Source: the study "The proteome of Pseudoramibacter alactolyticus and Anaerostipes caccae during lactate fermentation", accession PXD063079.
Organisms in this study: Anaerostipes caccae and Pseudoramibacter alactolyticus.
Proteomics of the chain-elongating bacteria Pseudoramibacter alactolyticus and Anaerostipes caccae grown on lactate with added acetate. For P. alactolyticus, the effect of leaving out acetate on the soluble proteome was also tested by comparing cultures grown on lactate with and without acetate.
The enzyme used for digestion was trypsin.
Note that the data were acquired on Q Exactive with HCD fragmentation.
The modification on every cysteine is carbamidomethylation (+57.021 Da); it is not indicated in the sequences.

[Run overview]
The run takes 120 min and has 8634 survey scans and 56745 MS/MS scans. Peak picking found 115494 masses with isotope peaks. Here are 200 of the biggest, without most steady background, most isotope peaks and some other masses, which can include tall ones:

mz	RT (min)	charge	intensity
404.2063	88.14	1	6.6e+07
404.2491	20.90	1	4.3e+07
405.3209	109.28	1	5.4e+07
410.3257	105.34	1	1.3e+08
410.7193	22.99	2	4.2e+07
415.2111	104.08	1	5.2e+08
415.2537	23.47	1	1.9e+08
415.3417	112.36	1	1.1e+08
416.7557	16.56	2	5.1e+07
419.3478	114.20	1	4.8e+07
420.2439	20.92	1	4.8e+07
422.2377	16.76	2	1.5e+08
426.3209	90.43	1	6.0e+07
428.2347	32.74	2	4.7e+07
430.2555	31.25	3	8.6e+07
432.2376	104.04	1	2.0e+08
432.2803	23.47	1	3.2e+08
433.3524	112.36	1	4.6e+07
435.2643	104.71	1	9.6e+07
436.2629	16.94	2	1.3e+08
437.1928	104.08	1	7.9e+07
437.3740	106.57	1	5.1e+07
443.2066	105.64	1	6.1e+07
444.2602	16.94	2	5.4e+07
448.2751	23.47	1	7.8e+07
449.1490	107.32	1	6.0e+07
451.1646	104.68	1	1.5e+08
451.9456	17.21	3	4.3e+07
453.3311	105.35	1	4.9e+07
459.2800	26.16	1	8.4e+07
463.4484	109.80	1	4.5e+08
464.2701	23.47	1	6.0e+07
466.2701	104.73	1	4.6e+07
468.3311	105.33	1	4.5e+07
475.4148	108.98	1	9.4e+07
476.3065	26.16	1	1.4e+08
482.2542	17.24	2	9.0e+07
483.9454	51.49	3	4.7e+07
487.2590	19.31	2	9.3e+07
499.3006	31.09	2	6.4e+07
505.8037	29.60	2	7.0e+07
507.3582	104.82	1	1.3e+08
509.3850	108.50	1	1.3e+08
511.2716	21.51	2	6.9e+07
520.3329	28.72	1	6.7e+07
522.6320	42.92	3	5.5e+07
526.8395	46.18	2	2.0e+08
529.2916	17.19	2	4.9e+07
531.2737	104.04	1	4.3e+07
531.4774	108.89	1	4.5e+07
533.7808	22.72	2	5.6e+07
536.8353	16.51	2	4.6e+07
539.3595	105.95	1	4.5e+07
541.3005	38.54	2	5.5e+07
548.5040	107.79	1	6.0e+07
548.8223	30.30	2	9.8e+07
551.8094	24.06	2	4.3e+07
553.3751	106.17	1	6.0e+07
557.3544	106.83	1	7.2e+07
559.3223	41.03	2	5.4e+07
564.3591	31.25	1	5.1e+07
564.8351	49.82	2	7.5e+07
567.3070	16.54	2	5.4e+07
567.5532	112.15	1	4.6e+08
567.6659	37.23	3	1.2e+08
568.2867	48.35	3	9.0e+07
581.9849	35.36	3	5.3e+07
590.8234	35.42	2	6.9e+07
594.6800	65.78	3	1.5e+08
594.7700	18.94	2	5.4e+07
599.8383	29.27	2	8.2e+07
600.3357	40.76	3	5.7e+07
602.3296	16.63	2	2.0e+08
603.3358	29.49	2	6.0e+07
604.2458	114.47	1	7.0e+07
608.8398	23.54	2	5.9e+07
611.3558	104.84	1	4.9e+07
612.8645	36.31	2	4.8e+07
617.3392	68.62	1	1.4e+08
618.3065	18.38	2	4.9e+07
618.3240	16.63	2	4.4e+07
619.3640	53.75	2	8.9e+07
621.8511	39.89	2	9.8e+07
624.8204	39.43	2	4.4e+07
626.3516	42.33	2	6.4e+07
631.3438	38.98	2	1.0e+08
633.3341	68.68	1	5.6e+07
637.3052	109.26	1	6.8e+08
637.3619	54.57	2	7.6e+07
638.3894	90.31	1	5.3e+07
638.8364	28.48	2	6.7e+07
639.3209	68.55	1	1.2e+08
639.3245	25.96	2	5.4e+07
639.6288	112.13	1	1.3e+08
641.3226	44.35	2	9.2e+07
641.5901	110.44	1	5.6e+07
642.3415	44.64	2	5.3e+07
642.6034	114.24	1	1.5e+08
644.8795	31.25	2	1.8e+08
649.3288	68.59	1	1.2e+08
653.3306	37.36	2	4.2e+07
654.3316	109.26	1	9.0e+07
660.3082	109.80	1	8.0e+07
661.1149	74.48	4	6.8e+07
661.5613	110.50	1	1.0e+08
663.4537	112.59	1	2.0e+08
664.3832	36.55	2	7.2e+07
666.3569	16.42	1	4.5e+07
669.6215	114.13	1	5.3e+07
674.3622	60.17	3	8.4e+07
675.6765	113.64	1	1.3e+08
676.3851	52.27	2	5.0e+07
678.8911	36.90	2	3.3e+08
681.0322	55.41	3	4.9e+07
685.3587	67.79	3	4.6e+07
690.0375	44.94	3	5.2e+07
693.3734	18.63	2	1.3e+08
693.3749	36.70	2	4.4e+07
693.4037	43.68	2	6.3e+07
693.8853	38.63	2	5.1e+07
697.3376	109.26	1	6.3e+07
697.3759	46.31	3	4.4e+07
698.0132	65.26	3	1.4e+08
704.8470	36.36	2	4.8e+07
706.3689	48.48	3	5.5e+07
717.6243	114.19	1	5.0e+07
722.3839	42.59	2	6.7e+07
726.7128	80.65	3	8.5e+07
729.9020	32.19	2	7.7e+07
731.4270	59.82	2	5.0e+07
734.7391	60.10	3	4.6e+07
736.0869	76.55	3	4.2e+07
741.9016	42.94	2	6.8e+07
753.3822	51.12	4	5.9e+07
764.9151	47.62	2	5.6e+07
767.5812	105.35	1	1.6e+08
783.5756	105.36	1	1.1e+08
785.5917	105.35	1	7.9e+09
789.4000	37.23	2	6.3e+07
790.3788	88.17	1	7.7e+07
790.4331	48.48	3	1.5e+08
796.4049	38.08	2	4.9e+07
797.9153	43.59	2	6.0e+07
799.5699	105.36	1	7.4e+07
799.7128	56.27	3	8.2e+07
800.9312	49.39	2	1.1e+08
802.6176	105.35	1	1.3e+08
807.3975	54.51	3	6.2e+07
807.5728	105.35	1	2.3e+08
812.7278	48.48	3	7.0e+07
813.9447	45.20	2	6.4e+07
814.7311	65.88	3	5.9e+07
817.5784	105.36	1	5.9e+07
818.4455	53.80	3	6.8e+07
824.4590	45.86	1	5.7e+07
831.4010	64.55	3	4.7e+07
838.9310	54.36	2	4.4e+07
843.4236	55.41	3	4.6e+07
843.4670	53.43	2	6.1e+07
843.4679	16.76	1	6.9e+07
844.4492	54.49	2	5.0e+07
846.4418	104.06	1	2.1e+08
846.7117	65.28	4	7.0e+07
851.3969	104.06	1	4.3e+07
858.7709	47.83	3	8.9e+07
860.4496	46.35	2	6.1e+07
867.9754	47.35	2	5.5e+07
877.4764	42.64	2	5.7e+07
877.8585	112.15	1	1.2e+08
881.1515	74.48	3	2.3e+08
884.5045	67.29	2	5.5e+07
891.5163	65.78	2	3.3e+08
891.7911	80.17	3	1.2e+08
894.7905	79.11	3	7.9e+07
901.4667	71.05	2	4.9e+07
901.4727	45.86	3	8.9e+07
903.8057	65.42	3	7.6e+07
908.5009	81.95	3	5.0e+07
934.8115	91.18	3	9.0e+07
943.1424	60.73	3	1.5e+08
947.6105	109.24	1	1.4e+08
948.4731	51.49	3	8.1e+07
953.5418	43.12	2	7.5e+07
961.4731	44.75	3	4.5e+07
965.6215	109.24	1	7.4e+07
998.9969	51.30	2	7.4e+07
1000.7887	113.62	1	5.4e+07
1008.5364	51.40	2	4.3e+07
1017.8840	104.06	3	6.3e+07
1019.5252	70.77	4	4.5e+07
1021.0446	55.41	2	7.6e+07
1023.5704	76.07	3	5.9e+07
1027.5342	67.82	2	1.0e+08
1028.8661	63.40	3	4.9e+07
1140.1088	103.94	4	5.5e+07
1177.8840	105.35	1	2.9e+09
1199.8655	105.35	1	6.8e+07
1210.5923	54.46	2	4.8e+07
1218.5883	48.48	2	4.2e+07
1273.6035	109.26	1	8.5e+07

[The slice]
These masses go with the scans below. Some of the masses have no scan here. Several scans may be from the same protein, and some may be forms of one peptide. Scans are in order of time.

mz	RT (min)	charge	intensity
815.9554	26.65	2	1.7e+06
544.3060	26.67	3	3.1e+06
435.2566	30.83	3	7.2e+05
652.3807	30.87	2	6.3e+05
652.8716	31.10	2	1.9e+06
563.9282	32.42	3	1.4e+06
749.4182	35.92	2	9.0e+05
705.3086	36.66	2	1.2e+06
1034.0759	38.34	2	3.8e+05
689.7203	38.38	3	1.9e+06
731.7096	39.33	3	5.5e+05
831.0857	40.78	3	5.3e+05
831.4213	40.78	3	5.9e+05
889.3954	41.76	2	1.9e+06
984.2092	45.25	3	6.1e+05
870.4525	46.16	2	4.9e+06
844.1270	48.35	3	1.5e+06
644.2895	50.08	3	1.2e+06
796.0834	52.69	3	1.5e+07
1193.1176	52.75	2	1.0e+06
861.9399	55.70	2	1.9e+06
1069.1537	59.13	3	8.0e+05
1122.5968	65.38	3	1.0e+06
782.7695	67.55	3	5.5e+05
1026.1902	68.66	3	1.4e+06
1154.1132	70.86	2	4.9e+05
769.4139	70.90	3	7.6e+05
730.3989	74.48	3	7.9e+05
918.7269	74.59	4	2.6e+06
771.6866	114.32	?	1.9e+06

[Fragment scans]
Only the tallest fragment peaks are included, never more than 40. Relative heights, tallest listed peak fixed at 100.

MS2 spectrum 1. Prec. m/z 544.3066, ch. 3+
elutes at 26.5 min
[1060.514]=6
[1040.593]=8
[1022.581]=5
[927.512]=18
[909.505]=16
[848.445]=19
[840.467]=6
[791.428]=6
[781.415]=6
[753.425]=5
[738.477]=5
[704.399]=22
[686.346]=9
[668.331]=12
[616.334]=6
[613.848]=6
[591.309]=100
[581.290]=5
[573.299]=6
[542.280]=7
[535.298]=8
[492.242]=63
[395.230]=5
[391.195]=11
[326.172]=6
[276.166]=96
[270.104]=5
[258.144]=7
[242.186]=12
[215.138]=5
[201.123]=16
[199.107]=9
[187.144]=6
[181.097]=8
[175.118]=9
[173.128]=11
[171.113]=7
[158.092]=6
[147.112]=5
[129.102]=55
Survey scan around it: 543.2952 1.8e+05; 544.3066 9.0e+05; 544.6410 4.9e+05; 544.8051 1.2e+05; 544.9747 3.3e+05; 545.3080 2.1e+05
Interpreted peaks: y_1 = 175.118, y_2 = 276.166, y_3 = 391.195, y_4 = 492.242, y_5 = 591.309, y_6 = 704.399, y_7 = 791.428, y_8 = 848.445, b_2 = 242.186, b_8 = 840.467, b_9 = 927.512, b_10 = 1040.593, y_1-NH3 = 158.092, y_5-H2O = 573.299, y_10-H2O = 1060.514, b_9-H2O = 909.505, b_10-H2O = 1022.581, PT-CO internal = 171.113, SI-CO internal = 173.128, PT-H2O internal = 181.097, TL-CO internal = 187.144, PT internal = 199.107, SI internal = 201.123, TL internal = 215.138, GSI internal = 258.144, PTLTE internal = 542.280
ID: IKPTLTEGSIVTDTR (confidence 0.98)
Protein: Butyryl-CoA:acetate CoA-transferase (HMP0721_2252, E6MJR7)

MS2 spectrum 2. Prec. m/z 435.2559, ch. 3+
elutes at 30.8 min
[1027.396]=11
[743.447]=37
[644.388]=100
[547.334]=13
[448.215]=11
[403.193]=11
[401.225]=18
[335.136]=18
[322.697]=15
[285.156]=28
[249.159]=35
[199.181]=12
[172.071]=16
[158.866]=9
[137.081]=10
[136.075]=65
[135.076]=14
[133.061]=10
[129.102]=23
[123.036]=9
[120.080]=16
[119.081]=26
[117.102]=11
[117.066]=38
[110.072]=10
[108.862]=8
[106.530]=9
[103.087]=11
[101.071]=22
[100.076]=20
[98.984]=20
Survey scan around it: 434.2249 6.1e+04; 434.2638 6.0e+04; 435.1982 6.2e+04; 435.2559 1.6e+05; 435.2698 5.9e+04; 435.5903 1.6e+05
Interpreted peaks: y_4 = 547.334, y_5 = 644.388, y_5^2+ = 322.697, y_6 = 743.447, b_4 = 448.215, y_1-H2O = 129.102, a_2 = 249.159, NG internal = 172.071, NGI internal = 285.156, YNG internal = 335.136, PFR internal = 401.225, immonium F = 120.080, immonium Y = 136.075, immonium Y iso1 = 137.081
ID: IYNGIVPFRPK (confidence 0.90)
Protein: Butyryl-CoA:acetate CoA-transferase (HMP0721_2252, E6MJR7)

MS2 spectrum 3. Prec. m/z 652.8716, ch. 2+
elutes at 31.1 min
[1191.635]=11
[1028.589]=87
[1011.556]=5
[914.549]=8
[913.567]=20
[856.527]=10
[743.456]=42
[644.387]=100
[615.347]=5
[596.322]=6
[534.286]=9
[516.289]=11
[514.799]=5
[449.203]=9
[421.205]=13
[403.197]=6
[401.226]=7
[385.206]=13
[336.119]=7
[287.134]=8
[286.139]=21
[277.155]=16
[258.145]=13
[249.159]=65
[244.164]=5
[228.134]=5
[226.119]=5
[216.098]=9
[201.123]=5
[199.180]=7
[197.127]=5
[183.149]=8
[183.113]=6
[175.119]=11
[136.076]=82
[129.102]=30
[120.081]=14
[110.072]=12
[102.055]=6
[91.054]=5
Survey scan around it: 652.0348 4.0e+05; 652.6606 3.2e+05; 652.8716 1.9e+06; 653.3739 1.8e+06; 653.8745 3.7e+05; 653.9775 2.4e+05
Compared with scan 2, this peptide measures about 0.98 Da heavier. Shared peaks include that scan's y_5 and y_6. Shifted by that mass: that scan's b_4 to 449.203.
Interpreted peaks: y_2 = 244.164, y_5 = 644.387, y_6 = 743.456, y_7 = 856.527, y_8 = 913.567, y_9 = 1028.589, y_9^2+ = 514.799, y_10 = 1191.635, y_10^2+ = 596.322, b_2 = 277.155, b_4 = 449.203, y_1-H2O = 129.102, y_9-NH3 = 1011.556, a_2 = 249.159, a_4 = 421.205, VP internal = 197.127, N(deam)GI internal = 286.139, YN(deam)G internal = 336.119, N(deam)GIV internal = 385.206, PFR internal = 401.226, immonium F = 120.081, immonium Y = 136.076
ID: IYN(deam)GIVPFRPK (confidence 0.98)
Protein: Butyryl-CoA:acetate CoA-transferase (HMP0721_2252, E6MJR7)

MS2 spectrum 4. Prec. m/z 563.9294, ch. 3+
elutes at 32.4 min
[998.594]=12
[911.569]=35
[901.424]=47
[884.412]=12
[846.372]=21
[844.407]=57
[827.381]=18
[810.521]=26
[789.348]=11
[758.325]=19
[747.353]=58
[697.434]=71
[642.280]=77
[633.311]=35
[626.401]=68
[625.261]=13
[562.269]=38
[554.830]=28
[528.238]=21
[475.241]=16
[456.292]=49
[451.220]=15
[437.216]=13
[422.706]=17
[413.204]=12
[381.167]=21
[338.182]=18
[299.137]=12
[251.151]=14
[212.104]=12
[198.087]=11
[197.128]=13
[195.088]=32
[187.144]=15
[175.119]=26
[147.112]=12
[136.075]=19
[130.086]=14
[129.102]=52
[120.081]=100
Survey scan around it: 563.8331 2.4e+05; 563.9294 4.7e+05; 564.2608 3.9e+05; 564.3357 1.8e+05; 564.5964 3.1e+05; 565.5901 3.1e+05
Interpreted peaks: y_1 = 175.119, y_2 = 338.182, y_3 = 475.241, y_4 = 562.269, y_5 = 633.311, y_6 = 747.353, y_7 = 844.407, y_7^2+ = 422.706, y_8 = 901.424, y_8^2+ = 451.220, b_2 = 195.088, b_3 = 381.167, b_4 = 528.238, b_5 = 642.280, b_6 = 789.348, b_7 = 846.372, b_13^2+ = 758.325, y_7-NH3 = 827.381, PN internal = 212.104, immonium F = 120.081, immonium Y = 136.075
ID: HGWFNFGPNASHYR (confidence 0.99)
Protein: Butyryl-CoA:acetate CoA-transferase (HMP0721_2252, E6MJR7)

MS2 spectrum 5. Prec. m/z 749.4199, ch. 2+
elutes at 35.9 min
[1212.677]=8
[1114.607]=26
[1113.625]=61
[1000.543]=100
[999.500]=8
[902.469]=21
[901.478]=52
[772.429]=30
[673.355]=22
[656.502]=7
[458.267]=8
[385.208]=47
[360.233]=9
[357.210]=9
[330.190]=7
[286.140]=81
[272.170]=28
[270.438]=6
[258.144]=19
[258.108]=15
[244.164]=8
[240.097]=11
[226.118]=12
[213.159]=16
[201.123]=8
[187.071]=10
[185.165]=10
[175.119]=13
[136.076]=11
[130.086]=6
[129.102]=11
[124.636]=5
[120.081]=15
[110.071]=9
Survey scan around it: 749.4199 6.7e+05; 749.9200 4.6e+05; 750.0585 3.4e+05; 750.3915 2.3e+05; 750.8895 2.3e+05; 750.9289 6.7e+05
Interpreted peaks: y_1 = 175.119, y_2 = 272.170, y_4 = 458.267, y_6 = 673.355, y_7 = 772.429, y_8 = 901.478, y_9 = 1000.543, y_10 = 1113.625, y_11 = 1212.677, b_2 = 187.071, b_3 = 286.140, b_4 = 385.208, a_3 = 258.144, a_4 = 357.210, VI-CO internal = 185.165, VI internal = 213.159
ID: ADVVIVEVNTSVPR (confidence 0.99)
Protein: Butyryl-CoA:acetate CoA-transferase (HMP0721_2252, E6MJR7)

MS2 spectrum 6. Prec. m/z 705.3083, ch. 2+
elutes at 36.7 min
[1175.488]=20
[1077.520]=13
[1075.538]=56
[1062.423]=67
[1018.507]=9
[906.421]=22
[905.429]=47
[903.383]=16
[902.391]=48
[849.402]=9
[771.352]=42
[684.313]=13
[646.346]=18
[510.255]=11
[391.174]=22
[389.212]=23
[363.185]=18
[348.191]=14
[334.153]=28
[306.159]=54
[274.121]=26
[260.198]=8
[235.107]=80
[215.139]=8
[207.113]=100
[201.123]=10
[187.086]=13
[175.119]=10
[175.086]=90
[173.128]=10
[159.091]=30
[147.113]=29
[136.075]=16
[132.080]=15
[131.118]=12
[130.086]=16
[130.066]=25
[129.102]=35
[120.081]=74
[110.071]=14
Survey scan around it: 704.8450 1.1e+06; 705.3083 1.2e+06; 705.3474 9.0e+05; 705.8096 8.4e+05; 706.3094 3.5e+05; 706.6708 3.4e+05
Interpreted peaks: y_1 = 147.113, y_3 = 363.185, y_4 = 510.255, y_6 = 684.313, y_7 = 771.352, y_8 = 902.391, y_9 = 1062.423, b_2 = 235.107, b_3 = 348.191, y_1-H2O = 129.102, y_1-NH3 = 130.086, y_6-NH3^2+ = 334.153, a_2 = 207.113, IC internal = 274.121, immonium F = 120.081
ID: SFICMSSSFTDK (confidence 0.99)
Protein: Butyryl-CoA:acetate CoA-transferase (HMP0721_2252, E6MJR7)
Probable second peptide in the scan: FWGLGSDGTVGANK, 2+, precursor 704.85. Ions: y_4 = 389.212, b_3 = 391.174, y_7 = 646.346, y_10 = 905.429, y_12 = 1075.538

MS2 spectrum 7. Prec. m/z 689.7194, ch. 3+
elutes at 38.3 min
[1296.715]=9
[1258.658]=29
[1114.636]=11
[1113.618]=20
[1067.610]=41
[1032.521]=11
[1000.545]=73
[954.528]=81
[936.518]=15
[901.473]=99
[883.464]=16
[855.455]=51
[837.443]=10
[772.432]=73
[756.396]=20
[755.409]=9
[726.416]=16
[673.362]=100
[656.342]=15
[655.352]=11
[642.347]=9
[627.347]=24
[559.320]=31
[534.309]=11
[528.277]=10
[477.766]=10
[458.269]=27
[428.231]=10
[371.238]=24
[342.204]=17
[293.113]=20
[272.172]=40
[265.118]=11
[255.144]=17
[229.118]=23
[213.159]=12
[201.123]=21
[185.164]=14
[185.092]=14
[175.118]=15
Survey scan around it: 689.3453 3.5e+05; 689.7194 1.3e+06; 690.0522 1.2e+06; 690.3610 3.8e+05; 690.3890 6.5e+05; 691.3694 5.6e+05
Against scan 5, this peptide measures about 569.31 Da heavier. Shared peaks include that scan's y_1, y_2, y_4, y_6, y_7, y_8, y_9 and y_10. Moved by the same mass: that scan's b_2 to 756.396 (b_7 here), b_3 to 855.455 (b_8 here), b_4 to 954.528 (b_9 here).
Interpreted peaks: y_1 = 175.118, y_2 = 272.172, y_3 = 371.238, y_4 = 458.269, y_5 = 559.320, y_6 = 673.362, y_7 = 772.432, y_8 = 901.473, y_9 = 1000.545, y_10 = 1113.618, b_2 = 229.118, b_7 = 756.396, b_8 = 855.455, b_8^2+ = 428.231, b_9 = 954.528, b_9^2+ = 477.766, b_10 = 1067.610, b_10^2+ = 534.309, y_2-NH3 = 255.144, y_6-H2O = 655.352, y_6-NH3 = 656.342, y_7-NH3 = 755.409, y_8-H2O = 883.464, b_8-H2O = 837.443, b_9-H2O = 936.518, a_2 = 201.123, VI-CO internal = 185.164, VI internal = 213.159, IVE internal = 342.204
ID: EVVNKADVVIVEVNTSVPR (confidence 0.99)
Protein: Butyryl-CoA:acetate CoA-transferase (HMP0721_2252, E6MJR7)

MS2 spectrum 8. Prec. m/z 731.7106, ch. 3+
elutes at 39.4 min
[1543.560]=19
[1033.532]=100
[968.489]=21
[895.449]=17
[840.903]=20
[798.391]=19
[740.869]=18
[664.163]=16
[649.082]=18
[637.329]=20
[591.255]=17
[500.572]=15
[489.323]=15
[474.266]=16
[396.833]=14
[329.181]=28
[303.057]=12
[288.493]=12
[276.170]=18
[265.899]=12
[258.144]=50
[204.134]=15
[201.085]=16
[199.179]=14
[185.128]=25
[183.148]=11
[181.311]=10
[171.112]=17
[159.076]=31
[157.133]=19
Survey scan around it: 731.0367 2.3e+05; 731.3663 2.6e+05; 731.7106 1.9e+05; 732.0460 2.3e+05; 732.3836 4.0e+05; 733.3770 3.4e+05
Interpreted peaks: y_2 = 204.134, y_5 = 474.266, y_6 = 637.329, y_10 = 1033.532, y_14^2+ = 740.869, y_19^2+ = 968.489, b_2 = 159.076, b_3 = 258.144, b_4 = 329.181, AL-CO internal = 157.133, AV internal = 171.112, AL internal = 185.128, AE internal = 201.085, FK internal = 276.170
ID: SAVALAEAN(deam)GFKPLADYQAAGK (confidence 0.85) or something else (confidence 0.15)
Protein: M18 family aminopeptidase (HMP0721_0845, E6MFT4)

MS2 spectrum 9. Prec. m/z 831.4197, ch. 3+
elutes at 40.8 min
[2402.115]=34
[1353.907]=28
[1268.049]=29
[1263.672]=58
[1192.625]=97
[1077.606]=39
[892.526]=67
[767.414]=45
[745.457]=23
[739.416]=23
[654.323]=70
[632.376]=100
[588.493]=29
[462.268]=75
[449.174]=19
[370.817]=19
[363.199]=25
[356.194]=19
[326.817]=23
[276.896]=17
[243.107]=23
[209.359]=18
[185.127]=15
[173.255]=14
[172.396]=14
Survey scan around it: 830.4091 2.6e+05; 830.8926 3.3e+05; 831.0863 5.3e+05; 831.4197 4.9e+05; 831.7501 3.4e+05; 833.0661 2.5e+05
Interpreted peaks: y_3 = 363.199, y_4 = 462.268, y_6 = 632.376, y_7 = 745.457, y_8 = 892.526, y_10 = 1077.606, y_11 = 1192.625, y_12 = 1263.672, b_7 = 654.323, AI internal = 185.127
ID: TGHSTVAITSDGTAN(deam)GQFLGIVTSR via the M+1 peak (confidence 0.90)
Protein: Inosine 5-monophosphate dehydrogenase (HMP0721_0243, E6ME10)

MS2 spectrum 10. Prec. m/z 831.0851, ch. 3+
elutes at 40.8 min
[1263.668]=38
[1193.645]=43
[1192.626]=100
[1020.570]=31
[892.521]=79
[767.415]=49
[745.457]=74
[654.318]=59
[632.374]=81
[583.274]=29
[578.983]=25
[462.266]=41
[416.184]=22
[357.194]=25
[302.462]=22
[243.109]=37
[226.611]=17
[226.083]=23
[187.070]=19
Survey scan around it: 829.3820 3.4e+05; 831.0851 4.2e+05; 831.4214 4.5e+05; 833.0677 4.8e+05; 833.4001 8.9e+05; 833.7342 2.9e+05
Interpreted peaks: y_4 = 462.266, y_6 = 632.374, y_7 = 745.457, y_8 = 892.521, y_9 = 1020.570, y_11 = 1192.626, y_12 = 1263.668, b_6 = 583.274, b_7 = 654.318, b_8 = 767.415, AN(deam) internal = 187.070
ID: TGHSTVAITSDGTAN(deam)GQFLGIVTSR (confidence 0.90)
Protein: Inosine 5-monophosphate dehydrogenase (HMP0721_0243, E6ME10)

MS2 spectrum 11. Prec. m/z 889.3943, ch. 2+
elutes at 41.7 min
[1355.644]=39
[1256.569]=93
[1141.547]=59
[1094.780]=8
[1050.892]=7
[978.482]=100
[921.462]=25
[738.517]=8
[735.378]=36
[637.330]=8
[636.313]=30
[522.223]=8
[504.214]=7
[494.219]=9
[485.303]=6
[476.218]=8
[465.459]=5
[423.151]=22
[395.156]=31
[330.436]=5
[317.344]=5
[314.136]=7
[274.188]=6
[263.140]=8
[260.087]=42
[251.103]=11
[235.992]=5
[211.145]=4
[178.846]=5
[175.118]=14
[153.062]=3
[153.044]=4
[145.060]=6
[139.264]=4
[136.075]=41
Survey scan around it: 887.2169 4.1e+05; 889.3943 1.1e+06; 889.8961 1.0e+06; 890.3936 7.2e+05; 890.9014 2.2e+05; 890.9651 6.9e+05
Interpreted peaks: y_1 = 175.118, y_2 = 274.188, y_5 = 636.313, y_6 = 735.378, y_7 = 921.462, y_8 = 978.482, y_9 = 1141.547, y_10 = 1256.569, y_11 = 1355.644, b_2 = 145.060, b_3 = 260.087, b_4 = 423.151, b_5 = 522.223, b_5-H2O = 504.214, a_4 = 395.156, YV internal = 263.140, immonium Y = 136.075
ID: SGDYVDYGWVTCTVR (confidence 0.99)
Protein: Butyryl-CoA:acetate CoA-transferase (HMP0721_2252, E6MJR7)

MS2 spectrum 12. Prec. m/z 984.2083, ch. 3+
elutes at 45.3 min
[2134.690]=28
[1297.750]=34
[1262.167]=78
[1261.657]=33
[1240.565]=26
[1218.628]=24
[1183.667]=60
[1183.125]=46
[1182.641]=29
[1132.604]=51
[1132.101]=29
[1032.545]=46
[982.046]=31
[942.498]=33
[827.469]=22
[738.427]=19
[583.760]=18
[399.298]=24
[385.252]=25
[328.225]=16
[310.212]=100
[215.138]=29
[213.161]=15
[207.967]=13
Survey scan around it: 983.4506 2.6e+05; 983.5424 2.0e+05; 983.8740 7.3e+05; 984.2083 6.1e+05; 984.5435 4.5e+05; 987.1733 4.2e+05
Interpreted peaks: y_3 = 385.252, y_7 = 827.469, y_8 = 942.498, y_10 = 1183.667, y_21^2+ = 1132.101, y_24^2+ = 1261.657, b_2 = 215.138, b_3 = 328.225, b_3-H2O = 310.212, y_21^2+ iso1 = 1132.604, y_24^2+ iso1 = 1262.167
ID: LTLVSATSITEGGAHDVILKDTNVQPIR via the M+2 peak (confidence 0.90)
Protein: Inosine 5-monophosphate dehydrogenase (HMP0721_0243, E6ME10)

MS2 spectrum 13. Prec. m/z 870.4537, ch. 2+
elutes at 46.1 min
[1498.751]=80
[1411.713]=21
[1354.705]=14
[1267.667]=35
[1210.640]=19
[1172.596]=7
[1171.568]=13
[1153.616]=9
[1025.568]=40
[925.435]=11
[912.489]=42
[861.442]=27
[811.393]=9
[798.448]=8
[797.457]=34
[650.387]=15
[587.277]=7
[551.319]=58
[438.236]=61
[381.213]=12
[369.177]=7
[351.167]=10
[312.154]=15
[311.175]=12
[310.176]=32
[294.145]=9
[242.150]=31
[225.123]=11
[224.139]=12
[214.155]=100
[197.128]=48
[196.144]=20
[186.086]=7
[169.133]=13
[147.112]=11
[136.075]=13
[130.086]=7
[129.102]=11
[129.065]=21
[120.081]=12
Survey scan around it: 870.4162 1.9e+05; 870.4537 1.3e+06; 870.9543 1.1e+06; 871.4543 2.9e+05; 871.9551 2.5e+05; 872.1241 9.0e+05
Interpreted peaks: y_1 = 147.112, y_2 = 310.176, y_3 = 381.213, y_4 = 438.236, y_5 = 551.319, y_6 = 650.387, y_7 = 797.457, y_8 = 912.489, y_9 = 1025.568, y_10 = 1153.616, y_11 = 1210.640, y_12 = 1267.667, y_13 = 1354.705, y_14 = 1411.713, y_15 = 1498.751, b_2 = 242.150, b_7 = 587.277, y_1-H2O = 129.102, y_1-NH3 = 130.086, b_2-H2O = 224.139, b_2-NH3 = 225.123, b_3-H2O = 311.175, b_3-NH3 = 312.154, b_4-NH3 = 369.177, b_9-NH3 = 811.393, b_10-H2O = 925.435, b_12-H2O = 1171.568, a_2 = 214.155, prec-H2O^2+ = 861.442, GA internal = 129.065, GQ internal = 186.086, immonium F = 120.081, immonium Y = 136.075
ID: QISGSGGQLDFVLGAYK (confidence 0.99)
Protein: Butyryl-CoA:acetate CoA-transferase (HMP0721_2252, E6MJR7)

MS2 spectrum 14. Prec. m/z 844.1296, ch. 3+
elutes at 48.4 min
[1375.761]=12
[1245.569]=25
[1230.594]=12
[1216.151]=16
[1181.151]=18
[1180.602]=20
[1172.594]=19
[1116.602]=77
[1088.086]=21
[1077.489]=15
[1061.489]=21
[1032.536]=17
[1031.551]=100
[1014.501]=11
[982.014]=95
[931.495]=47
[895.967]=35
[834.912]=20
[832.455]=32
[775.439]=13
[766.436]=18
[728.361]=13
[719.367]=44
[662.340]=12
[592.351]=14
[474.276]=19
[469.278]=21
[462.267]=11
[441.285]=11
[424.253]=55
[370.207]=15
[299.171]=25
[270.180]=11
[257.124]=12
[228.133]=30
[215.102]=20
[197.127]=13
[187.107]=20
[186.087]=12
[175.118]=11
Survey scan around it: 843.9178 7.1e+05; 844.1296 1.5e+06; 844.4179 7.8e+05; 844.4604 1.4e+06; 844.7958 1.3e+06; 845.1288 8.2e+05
Interpreted peaks: y_1 = 175.118, y_4 = 462.267, y_6 = 662.340, y_7 = 719.367, y_8 = 832.455, y_13 = 1375.761, y_14^2+ = 766.436, y_17^2+ = 895.967, y_18^2+ = 931.495, y_19^2+ = 982.014, y_20^2+ = 1031.551, y_21^2+ = 1088.086, y_22^2+ = 1116.602, y_24^2+ = 1216.151, b_3 = 299.171, b_5 = 469.278, a_5 = 441.285, QG internal = 186.087, AQG internal = 257.124, GLV internal = 270.180, AQGL internal = 370.207
ID: VAQGLVTAGSDRPYALVIGAESLSR (confidence 0.99)
Protein: Beta-ketoacyl-[acyl-carrier-protein] synthase III (fabH, E6MHW9)

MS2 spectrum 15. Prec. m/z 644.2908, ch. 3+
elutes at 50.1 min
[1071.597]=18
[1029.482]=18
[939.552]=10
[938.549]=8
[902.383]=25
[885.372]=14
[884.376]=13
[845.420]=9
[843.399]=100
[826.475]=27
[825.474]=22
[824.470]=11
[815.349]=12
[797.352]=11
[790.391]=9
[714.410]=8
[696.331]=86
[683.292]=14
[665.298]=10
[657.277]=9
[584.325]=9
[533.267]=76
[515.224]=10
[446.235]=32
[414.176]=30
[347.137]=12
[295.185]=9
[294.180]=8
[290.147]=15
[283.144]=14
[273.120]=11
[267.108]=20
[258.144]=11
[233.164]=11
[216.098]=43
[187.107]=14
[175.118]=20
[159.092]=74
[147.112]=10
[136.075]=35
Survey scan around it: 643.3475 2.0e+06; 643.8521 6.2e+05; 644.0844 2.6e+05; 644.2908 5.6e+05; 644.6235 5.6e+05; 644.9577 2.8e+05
Interpreted peaks: y_1 = 175.118, y_2 = 290.147, y_4 = 446.235, y_5 = 533.267, y_6 = 696.331, y_7 = 843.399, y_8 = 1029.482, b_2 = 267.108, b_3 = 414.176, b_4 = 515.224, b_6 = 815.349, b_7 = 902.383, y_2-NH3 = 273.120, b_5-H2O = 683.292, b_7-H2O = 884.376, immonium Y = 136.075, immonium W = 159.092, b_7-H2O iso1 = 885.372
ID: EHFTWNSWFYSGVDR (confidence 0.99)
Protein: Butyryl-CoA:acetate CoA-transferase (HMP0721_2252, E6MJR7)

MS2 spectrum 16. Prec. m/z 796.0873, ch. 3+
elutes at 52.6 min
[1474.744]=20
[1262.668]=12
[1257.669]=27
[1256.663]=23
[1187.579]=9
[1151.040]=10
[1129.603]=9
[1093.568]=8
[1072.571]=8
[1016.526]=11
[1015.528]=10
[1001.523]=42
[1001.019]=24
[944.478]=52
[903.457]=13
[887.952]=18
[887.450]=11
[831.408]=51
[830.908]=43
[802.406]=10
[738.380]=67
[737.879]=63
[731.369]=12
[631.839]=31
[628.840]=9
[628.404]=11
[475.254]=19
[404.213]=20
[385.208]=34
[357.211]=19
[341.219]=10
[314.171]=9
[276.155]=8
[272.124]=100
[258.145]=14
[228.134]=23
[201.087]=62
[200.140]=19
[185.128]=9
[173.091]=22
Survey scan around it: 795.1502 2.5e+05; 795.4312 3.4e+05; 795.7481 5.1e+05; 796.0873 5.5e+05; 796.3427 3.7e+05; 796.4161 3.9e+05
Interpreted peaks: y_2 = 276.155, y_4 = 404.213, y_5 = 475.254, y_11 = 1262.668, y_11^2+ = 631.839, y_13 = 1474.744, y_13^2+ = 737.879, y_15^2+ = 830.908, y_16^2+ = 887.450, y_17^2+ = 944.478, y_18^2+ = 1001.019, b_2 = 201.087, b_3 = 272.124, b_4 = 385.208, y_2-H2O = 258.145, a_2 = 173.091, a_4 = 357.211, AL internal = 185.128, IN-CO internal = 200.140, IN internal = 228.134, EAL internal = 314.171, LIN internal = 341.219, y_13^2+ iso1 = 738.380, y_15^2+ iso1 = 831.408, y_16^2+ iso1 = 887.952, y_18^2+ iso1 = 1001.523
ID: AEALINIADPDFREELIAGAEK via the M+1 peak (confidence 0.99)
Protein: Butyryl-CoA:acetate CoA-transferase (HMP0721_2252, E6MJR7)

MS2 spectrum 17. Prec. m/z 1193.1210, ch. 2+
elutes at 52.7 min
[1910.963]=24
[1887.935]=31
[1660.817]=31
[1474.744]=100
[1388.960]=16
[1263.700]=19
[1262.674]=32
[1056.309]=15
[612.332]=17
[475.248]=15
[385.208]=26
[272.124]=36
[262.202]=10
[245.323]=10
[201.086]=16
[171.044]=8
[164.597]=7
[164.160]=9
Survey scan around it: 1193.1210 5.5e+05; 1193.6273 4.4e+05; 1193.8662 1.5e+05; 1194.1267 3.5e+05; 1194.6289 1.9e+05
Interpreted peaks: y_5 = 475.248, y_11 = 1262.674, y_13 = 1474.744, y_15 = 1660.817, y_17 = 1887.935, b_2 = 201.086, b_3 = 272.124, b_4 = 385.208, b_6 = 612.332, b_17 = 1910.963
ID: AEALINIADPDFREELIAGAEK (confidence 0.90)
Protein: Butyryl-CoA:acetate CoA-transferase (HMP0721_2252, E6MJR7)

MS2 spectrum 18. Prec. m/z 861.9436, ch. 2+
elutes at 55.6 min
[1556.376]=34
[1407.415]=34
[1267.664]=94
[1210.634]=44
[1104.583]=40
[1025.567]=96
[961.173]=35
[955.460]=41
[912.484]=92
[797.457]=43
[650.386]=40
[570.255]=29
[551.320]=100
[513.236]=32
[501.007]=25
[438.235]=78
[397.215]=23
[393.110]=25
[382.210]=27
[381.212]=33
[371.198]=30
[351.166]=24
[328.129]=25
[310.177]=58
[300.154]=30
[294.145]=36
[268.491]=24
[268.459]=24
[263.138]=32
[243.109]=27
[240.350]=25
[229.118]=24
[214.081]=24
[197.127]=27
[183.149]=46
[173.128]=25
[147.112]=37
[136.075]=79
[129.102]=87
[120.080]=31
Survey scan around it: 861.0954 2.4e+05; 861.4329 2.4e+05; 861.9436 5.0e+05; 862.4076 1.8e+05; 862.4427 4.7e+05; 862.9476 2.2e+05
Against scan 13, the neutral mass is about 17.02 Da lighter. Recurring here: scan 13's y_4, y_5, y_6, y_7, y_8, y_9, y_11 and y_12. Shifted by that mass: that scan's b_7 to 570.255.
Interpreted peaks: y_1 = 147.112, y_2 = 310.177, y_3 = 381.212, y_4 = 438.235, y_5 = 551.320, y_6 = 650.386, y_7 = 797.457, y_8 = 912.484, y_9 = 1025.567, y_11 = 1210.634, y_12 = 1267.664, b_6 = 513.236, b_7 = 570.255, y_1-H2O = 129.102, b_3-H2O = 294.145, b_4-H2O = 351.166, a_2 = 197.127, LD internal = 229.118, GGQ internal = 243.109, immonium F = 120.080, immonium Y = 136.075
ID: (pyro)-QISGSGGQLDFVLGAYK (confidence 0.99)
Protein: Butyryl-CoA:acetate CoA-transferase (HMP0721_2252, E6MJR7)

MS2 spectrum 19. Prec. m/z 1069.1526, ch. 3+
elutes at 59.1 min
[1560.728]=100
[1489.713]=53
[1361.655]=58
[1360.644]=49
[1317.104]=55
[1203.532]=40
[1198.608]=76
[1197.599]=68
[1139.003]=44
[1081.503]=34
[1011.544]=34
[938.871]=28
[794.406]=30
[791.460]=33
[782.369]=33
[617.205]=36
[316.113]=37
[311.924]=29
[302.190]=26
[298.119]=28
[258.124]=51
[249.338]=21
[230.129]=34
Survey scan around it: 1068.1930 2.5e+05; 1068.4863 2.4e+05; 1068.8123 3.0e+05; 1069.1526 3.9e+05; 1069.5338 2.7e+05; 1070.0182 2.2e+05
Interpreted peaks: y_6 = 791.460, y_8 = 1011.544, y_10 = 1197.599, y_11 = 1360.644, y_12 = 1489.713, y_13 = 1560.728, b_2 = 258.124, b_6-NH3 = 782.369, a_2 = 230.129, DEA internal = 316.113, y_10 iso1 = 1198.608, y_11 iso1 = 1361.655
ID: WAWQNLEDGEDEAVAEYGEGYKNFLNR via the M+2 peak (confidence 0.65) or WAWQNLEDGEDEAVAEYGEGYKN(deam)FLNR via the M+1 peak (confidence 0.10) or WAWQNLEDGEDEAVAEYGEGYKNFLN(deam)R via the M+1 peak (confidence 0.10) or something else (confidence 0.15)
Protein: M18 family aminopeptidase (HMP0721_0845, E6MFT4)

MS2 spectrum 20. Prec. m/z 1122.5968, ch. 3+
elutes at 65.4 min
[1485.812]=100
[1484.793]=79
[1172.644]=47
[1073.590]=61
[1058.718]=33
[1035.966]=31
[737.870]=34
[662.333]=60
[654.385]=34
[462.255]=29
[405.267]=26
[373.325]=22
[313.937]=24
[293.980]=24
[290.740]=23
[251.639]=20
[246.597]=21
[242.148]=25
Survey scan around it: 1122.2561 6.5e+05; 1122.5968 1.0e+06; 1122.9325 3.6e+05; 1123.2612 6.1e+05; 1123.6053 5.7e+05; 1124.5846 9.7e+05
Interpreted peaks: y_4 = 462.255, y_6 = 662.333, y_10 = 1073.590, y_11 = 1172.644, y_14 = 1484.793, b_2 = 242.148, b_6 = 654.385
ID: QIVAEIPDGATLQLGIGGM(ox)PNTVGQLIAESDLK via the M+1 peak (confidence 0.50) or QIVAEIP(ox)DGATLQLGIGGMPNTVGQLIAESDLK via the M+1 peak (confidence 0.05) or something else (confidence 0.45)
Protein: Butyryl-CoA:acetate CoA-transferase (HMP0721_2252, E6MJR7), if the peptide is right

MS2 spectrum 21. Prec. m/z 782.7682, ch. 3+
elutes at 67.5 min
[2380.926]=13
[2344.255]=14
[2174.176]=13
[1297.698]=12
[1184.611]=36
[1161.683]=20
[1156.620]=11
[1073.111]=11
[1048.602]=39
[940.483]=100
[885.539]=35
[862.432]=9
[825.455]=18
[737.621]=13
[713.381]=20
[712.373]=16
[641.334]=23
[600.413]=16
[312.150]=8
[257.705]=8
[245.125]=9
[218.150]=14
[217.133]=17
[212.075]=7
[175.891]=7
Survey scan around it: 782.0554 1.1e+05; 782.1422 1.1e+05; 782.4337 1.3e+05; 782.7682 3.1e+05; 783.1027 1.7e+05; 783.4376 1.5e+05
Interpreted peaks: y_2 = 218.150, y_6 = 600.413, y_9 = 885.539, y_10 = 1048.602, y_11 = 1161.683, b_6 = 641.334, b_7 = 712.373, b_8 = 825.455, b_9 = 940.483, b_11 = 1184.611, b_12 = 1297.698, b_7 iso1 = 713.381
ID: RLNAGEALDPFLYGDIGVLLAK via the M+1 peak (confidence 0.90)
Protein: Ethanolamine utilization protein EutA (HMP0721_1635, E6MIA2)

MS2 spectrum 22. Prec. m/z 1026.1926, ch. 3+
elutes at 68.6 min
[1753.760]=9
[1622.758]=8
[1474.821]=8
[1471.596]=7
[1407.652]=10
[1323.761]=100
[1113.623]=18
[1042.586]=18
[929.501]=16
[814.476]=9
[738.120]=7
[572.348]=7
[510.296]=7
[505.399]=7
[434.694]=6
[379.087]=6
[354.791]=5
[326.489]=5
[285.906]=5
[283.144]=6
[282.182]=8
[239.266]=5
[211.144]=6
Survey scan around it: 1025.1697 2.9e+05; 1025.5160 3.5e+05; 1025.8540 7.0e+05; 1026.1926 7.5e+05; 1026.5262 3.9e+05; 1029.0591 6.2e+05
Interpreted peaks: y_5 = 572.348, y_7 = 814.476, y_8 = 929.501, y_9 = 1042.586, y_10 = 1113.623, y_12 = 1323.761, a_2 = 283.144, IP internal = 211.144, PLA internal = 282.182
ID: FYQNLDHFGNTSGASIPLALDELVQIGR via the M+1 peak (confidence 0.55) or something else (confidence 0.45)
Protein: Beta-ketoacyl-[acyl-carrier-protein] synthase III (fabH, E6MHW9), if the peptide is right

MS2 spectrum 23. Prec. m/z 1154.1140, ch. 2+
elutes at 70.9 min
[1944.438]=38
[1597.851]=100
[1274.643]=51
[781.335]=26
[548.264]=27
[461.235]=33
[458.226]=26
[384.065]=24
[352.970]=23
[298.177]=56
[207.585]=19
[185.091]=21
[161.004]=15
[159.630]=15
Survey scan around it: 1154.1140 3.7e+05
Interpreted peaks: y_12 = 1274.643, y_15 = 1597.851, b_2 = 185.091, b_3 = 298.177, b_4 = 461.235
ID: SPIYFTPLIGDALIDTEAIEK via the M+1 peak (confidence 0.90)
Protein: Ethanolamine utilization protein EutA (HMP0721_1635, E6MIA2)

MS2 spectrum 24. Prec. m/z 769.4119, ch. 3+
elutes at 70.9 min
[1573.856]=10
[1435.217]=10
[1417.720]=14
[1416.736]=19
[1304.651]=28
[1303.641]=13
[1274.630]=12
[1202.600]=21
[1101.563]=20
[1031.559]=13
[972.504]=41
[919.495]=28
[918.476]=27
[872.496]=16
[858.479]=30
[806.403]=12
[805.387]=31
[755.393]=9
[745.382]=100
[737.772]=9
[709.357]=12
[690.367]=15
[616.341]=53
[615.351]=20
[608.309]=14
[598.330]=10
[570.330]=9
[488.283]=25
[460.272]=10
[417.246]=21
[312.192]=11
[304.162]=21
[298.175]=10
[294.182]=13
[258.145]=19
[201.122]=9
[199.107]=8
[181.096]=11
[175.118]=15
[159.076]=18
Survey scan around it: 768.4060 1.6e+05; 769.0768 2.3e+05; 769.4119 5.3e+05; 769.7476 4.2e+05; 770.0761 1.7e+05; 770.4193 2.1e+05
Interpreted peaks: y_4 = 460.272, y_6 = 690.367, y_7 = 805.387, y_8 = 918.476, y_9 = 1031.559, y_12 = 1274.630, b_3 = 298.175, b_5 = 608.309, b_6 = 709.357, b_7 = 806.403, b_8 = 919.495, y_2-H2O = 258.145, y_20-NH3^2+ = 1101.563, TPL-H2O internal = 294.182, TPL internal = 312.192
ID: SPIYFTPLIGDALIDTEAIEK (confidence 0.99)
Protein: Ethanolamine utilization protein EutA (HMP0721_1635, E6MIA2)

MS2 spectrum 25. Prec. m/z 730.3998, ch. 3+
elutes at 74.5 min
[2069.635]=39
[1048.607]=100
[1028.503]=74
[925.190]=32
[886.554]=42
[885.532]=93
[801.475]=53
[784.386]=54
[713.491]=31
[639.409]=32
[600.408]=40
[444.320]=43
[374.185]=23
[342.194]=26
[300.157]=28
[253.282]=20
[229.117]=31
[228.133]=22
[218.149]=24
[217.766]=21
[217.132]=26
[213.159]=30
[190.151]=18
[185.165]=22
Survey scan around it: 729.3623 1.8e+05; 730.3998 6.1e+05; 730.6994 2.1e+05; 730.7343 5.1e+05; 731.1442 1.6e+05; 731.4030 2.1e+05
Interpreted peaks: y_2 = 218.149, y_4 = 444.320, y_6 = 600.408, y_7 = 713.491, y_9 = 885.532, y_10 = 1048.607, b_2 = 228.133, b_8 = 784.386, b_10 = 1028.503, VL-CO internal = 185.165, VL internal = 213.159, LD internal = 229.117, ALD internal = 300.157
ID: LNAGEALDPFLYGDIGVLLAK (confidence 0.90)
Protein: Ethanolamine utilization protein EutA (HMP0721_1635, E6MIA2)

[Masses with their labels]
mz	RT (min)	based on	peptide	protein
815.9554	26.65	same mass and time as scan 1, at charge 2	IKPTLTEGSIVTDTR	Butyryl-CoA:acetate CoA-transferase (E6MJR7)
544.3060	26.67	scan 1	IKPTLTEGSIVTDTR	Butyryl-CoA:acetate CoA-transferase (E6MJR7)
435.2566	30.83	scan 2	IYNGIVPFRPK	Butyryl-CoA:acetate CoA-transferase (E6MJR7)
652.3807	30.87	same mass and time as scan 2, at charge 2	IYNGIVPFRPK	Butyryl-CoA:acetate CoA-transferase (E6MJR7)
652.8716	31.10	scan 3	IYN(deam)GIVPFRPK	Butyryl-CoA:acetate CoA-transferase (E6MJR7)
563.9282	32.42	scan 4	HGWFNFGPNASHYR	Butyryl-CoA:acetate CoA-transferase (E6MJR7)
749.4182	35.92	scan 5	ADVVIVEVNTSVPR	Butyryl-CoA:acetate CoA-transferase (E6MJR7)
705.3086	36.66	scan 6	SFICMSSSFTDK	Butyryl-CoA:acetate CoA-transferase (E6MJR7)
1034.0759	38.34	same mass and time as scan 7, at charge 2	EVVNKADVVIVEVNTSVPR	Butyryl-CoA:acetate CoA-transferase (E6MJR7)
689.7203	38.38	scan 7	EVVNKADVVIVEVNTSVPR	Butyryl-CoA:acetate CoA-transferase (E6MJR7)
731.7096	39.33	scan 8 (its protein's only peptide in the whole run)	SAVALAEAN(deam)GFKPLADYQAAGK	M18 family aminopeptidase (E6MFT4) (rests on one peptide)
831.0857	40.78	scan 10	TGHSTVAITSDGTAN(deam)GQFLGIVTSR	Inosine 5-monophosphate dehydrogenase (E6ME10)
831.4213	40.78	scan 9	TGHSTVAITSDGTAN(deam)GQFLGIVTSR via the M+1 peak	Inosine 5-monophosphate dehydrogenase (E6ME10)
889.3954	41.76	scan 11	SGDYVDYGWVTCTVR	Butyryl-CoA:acetate CoA-transferase (E6MJR7)
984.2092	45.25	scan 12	LTLVSATSITEGGAHDVILKDTNVQPIR via the M+2 peak	Inosine 5-monophosphate dehydrogenase (E6ME10)
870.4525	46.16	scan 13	QISGSGGQLDFVLGAYK	Butyryl-CoA:acetate CoA-transferase (E6MJR7)
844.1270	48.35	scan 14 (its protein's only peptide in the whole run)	VAQGLVTAGSDRPYALVIGAESLSR	fabH (rests on one peptide)
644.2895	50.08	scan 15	EHFTWNSWFYSGVDR	Butyryl-CoA:acetate CoA-transferase (E6MJR7)
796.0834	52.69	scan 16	AEALINIADPDFREELIAGAEK via the M+1 peak	Butyryl-CoA:acetate CoA-transferase (E6MJR7)
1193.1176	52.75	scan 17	AEALINIADPDFREELIAGAEK	Butyryl-CoA:acetate CoA-transferase (E6MJR7)
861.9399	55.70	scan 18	(pyro)-QISGSGGQLDFVLGAYK	Butyryl-CoA:acetate CoA-transferase (E6MJR7)
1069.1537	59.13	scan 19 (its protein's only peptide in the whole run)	WAWQNLEDGEDEAVAEYGEGYKNFLNR via the M+2 peak (uncertain)	M18 family aminopeptidase (E6MFT4) (rests on one peptide)
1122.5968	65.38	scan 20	QIVAEIPDGATLQLGIGGM(ox)PNTVGQLIAESDLK via the M+1 peak (uncertain)	Butyryl-CoA:acetate CoA-transferase (E6MJR7), if the peptide is right
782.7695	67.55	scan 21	RLNAGEALDPFLYGDIGVLLAK via the M+1 peak	Ethanolamine utilization protein EutA (E6MIA2)
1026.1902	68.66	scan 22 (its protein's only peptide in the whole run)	FYQNLDHFGNTSGASIPLALDELVQIGR via the M+1 peak (uncertain)	fabH, if the peptide is right (rests on one peptide)
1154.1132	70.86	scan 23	SPIYFTPLIGDALIDTEAIEK via the M+1 peak	Ethanolamine utilization protein EutA (E6MIA2)
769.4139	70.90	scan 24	SPIYFTPLIGDALIDTEAIEK	Ethanolamine utilization protein EutA (E6MIA2)
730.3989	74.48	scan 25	LNAGEALDPFLYGDIGVLLAK	Ethanolamine utilization protein EutA (E6MIA2)
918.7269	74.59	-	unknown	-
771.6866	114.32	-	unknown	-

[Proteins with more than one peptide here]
- Scans 1, 2, 3, 4, 5, 6, 7, 11, 13, 15, 16, 17 and 18: 10 peptides of Butyryl-CoA:acetate CoA-transferase (HMP0721_2252, E6MJR7). These scans cover residues 23-37, 55-65, 74-88, 130-162, 336-352, 358-369, 377-391 and 415-436 of its 446 residues. Scan 20 may belong here too.
- Scans 8 and 19: 2 peptides of M18 family aminopeptidase (HMP0721_0845, E6MFT4). These scans cover residues 18-44 and 54-75 of its 476 residues.
- Scans 9, 10 and 12: 2 peptides of Inosine 5-monophosphate dehydrogenase (HMP0721_0243, E6ME10). These scans cover residues 126-150 and 475-502 of its 502 residues.
- Scans 21, 23, 24 and 25: 3 peptides of Ethanolamine utilization protein EutA (HMP0721_1635, E6MIA2). These scans cover residues 55-75 and 278-299 of its 483 residues.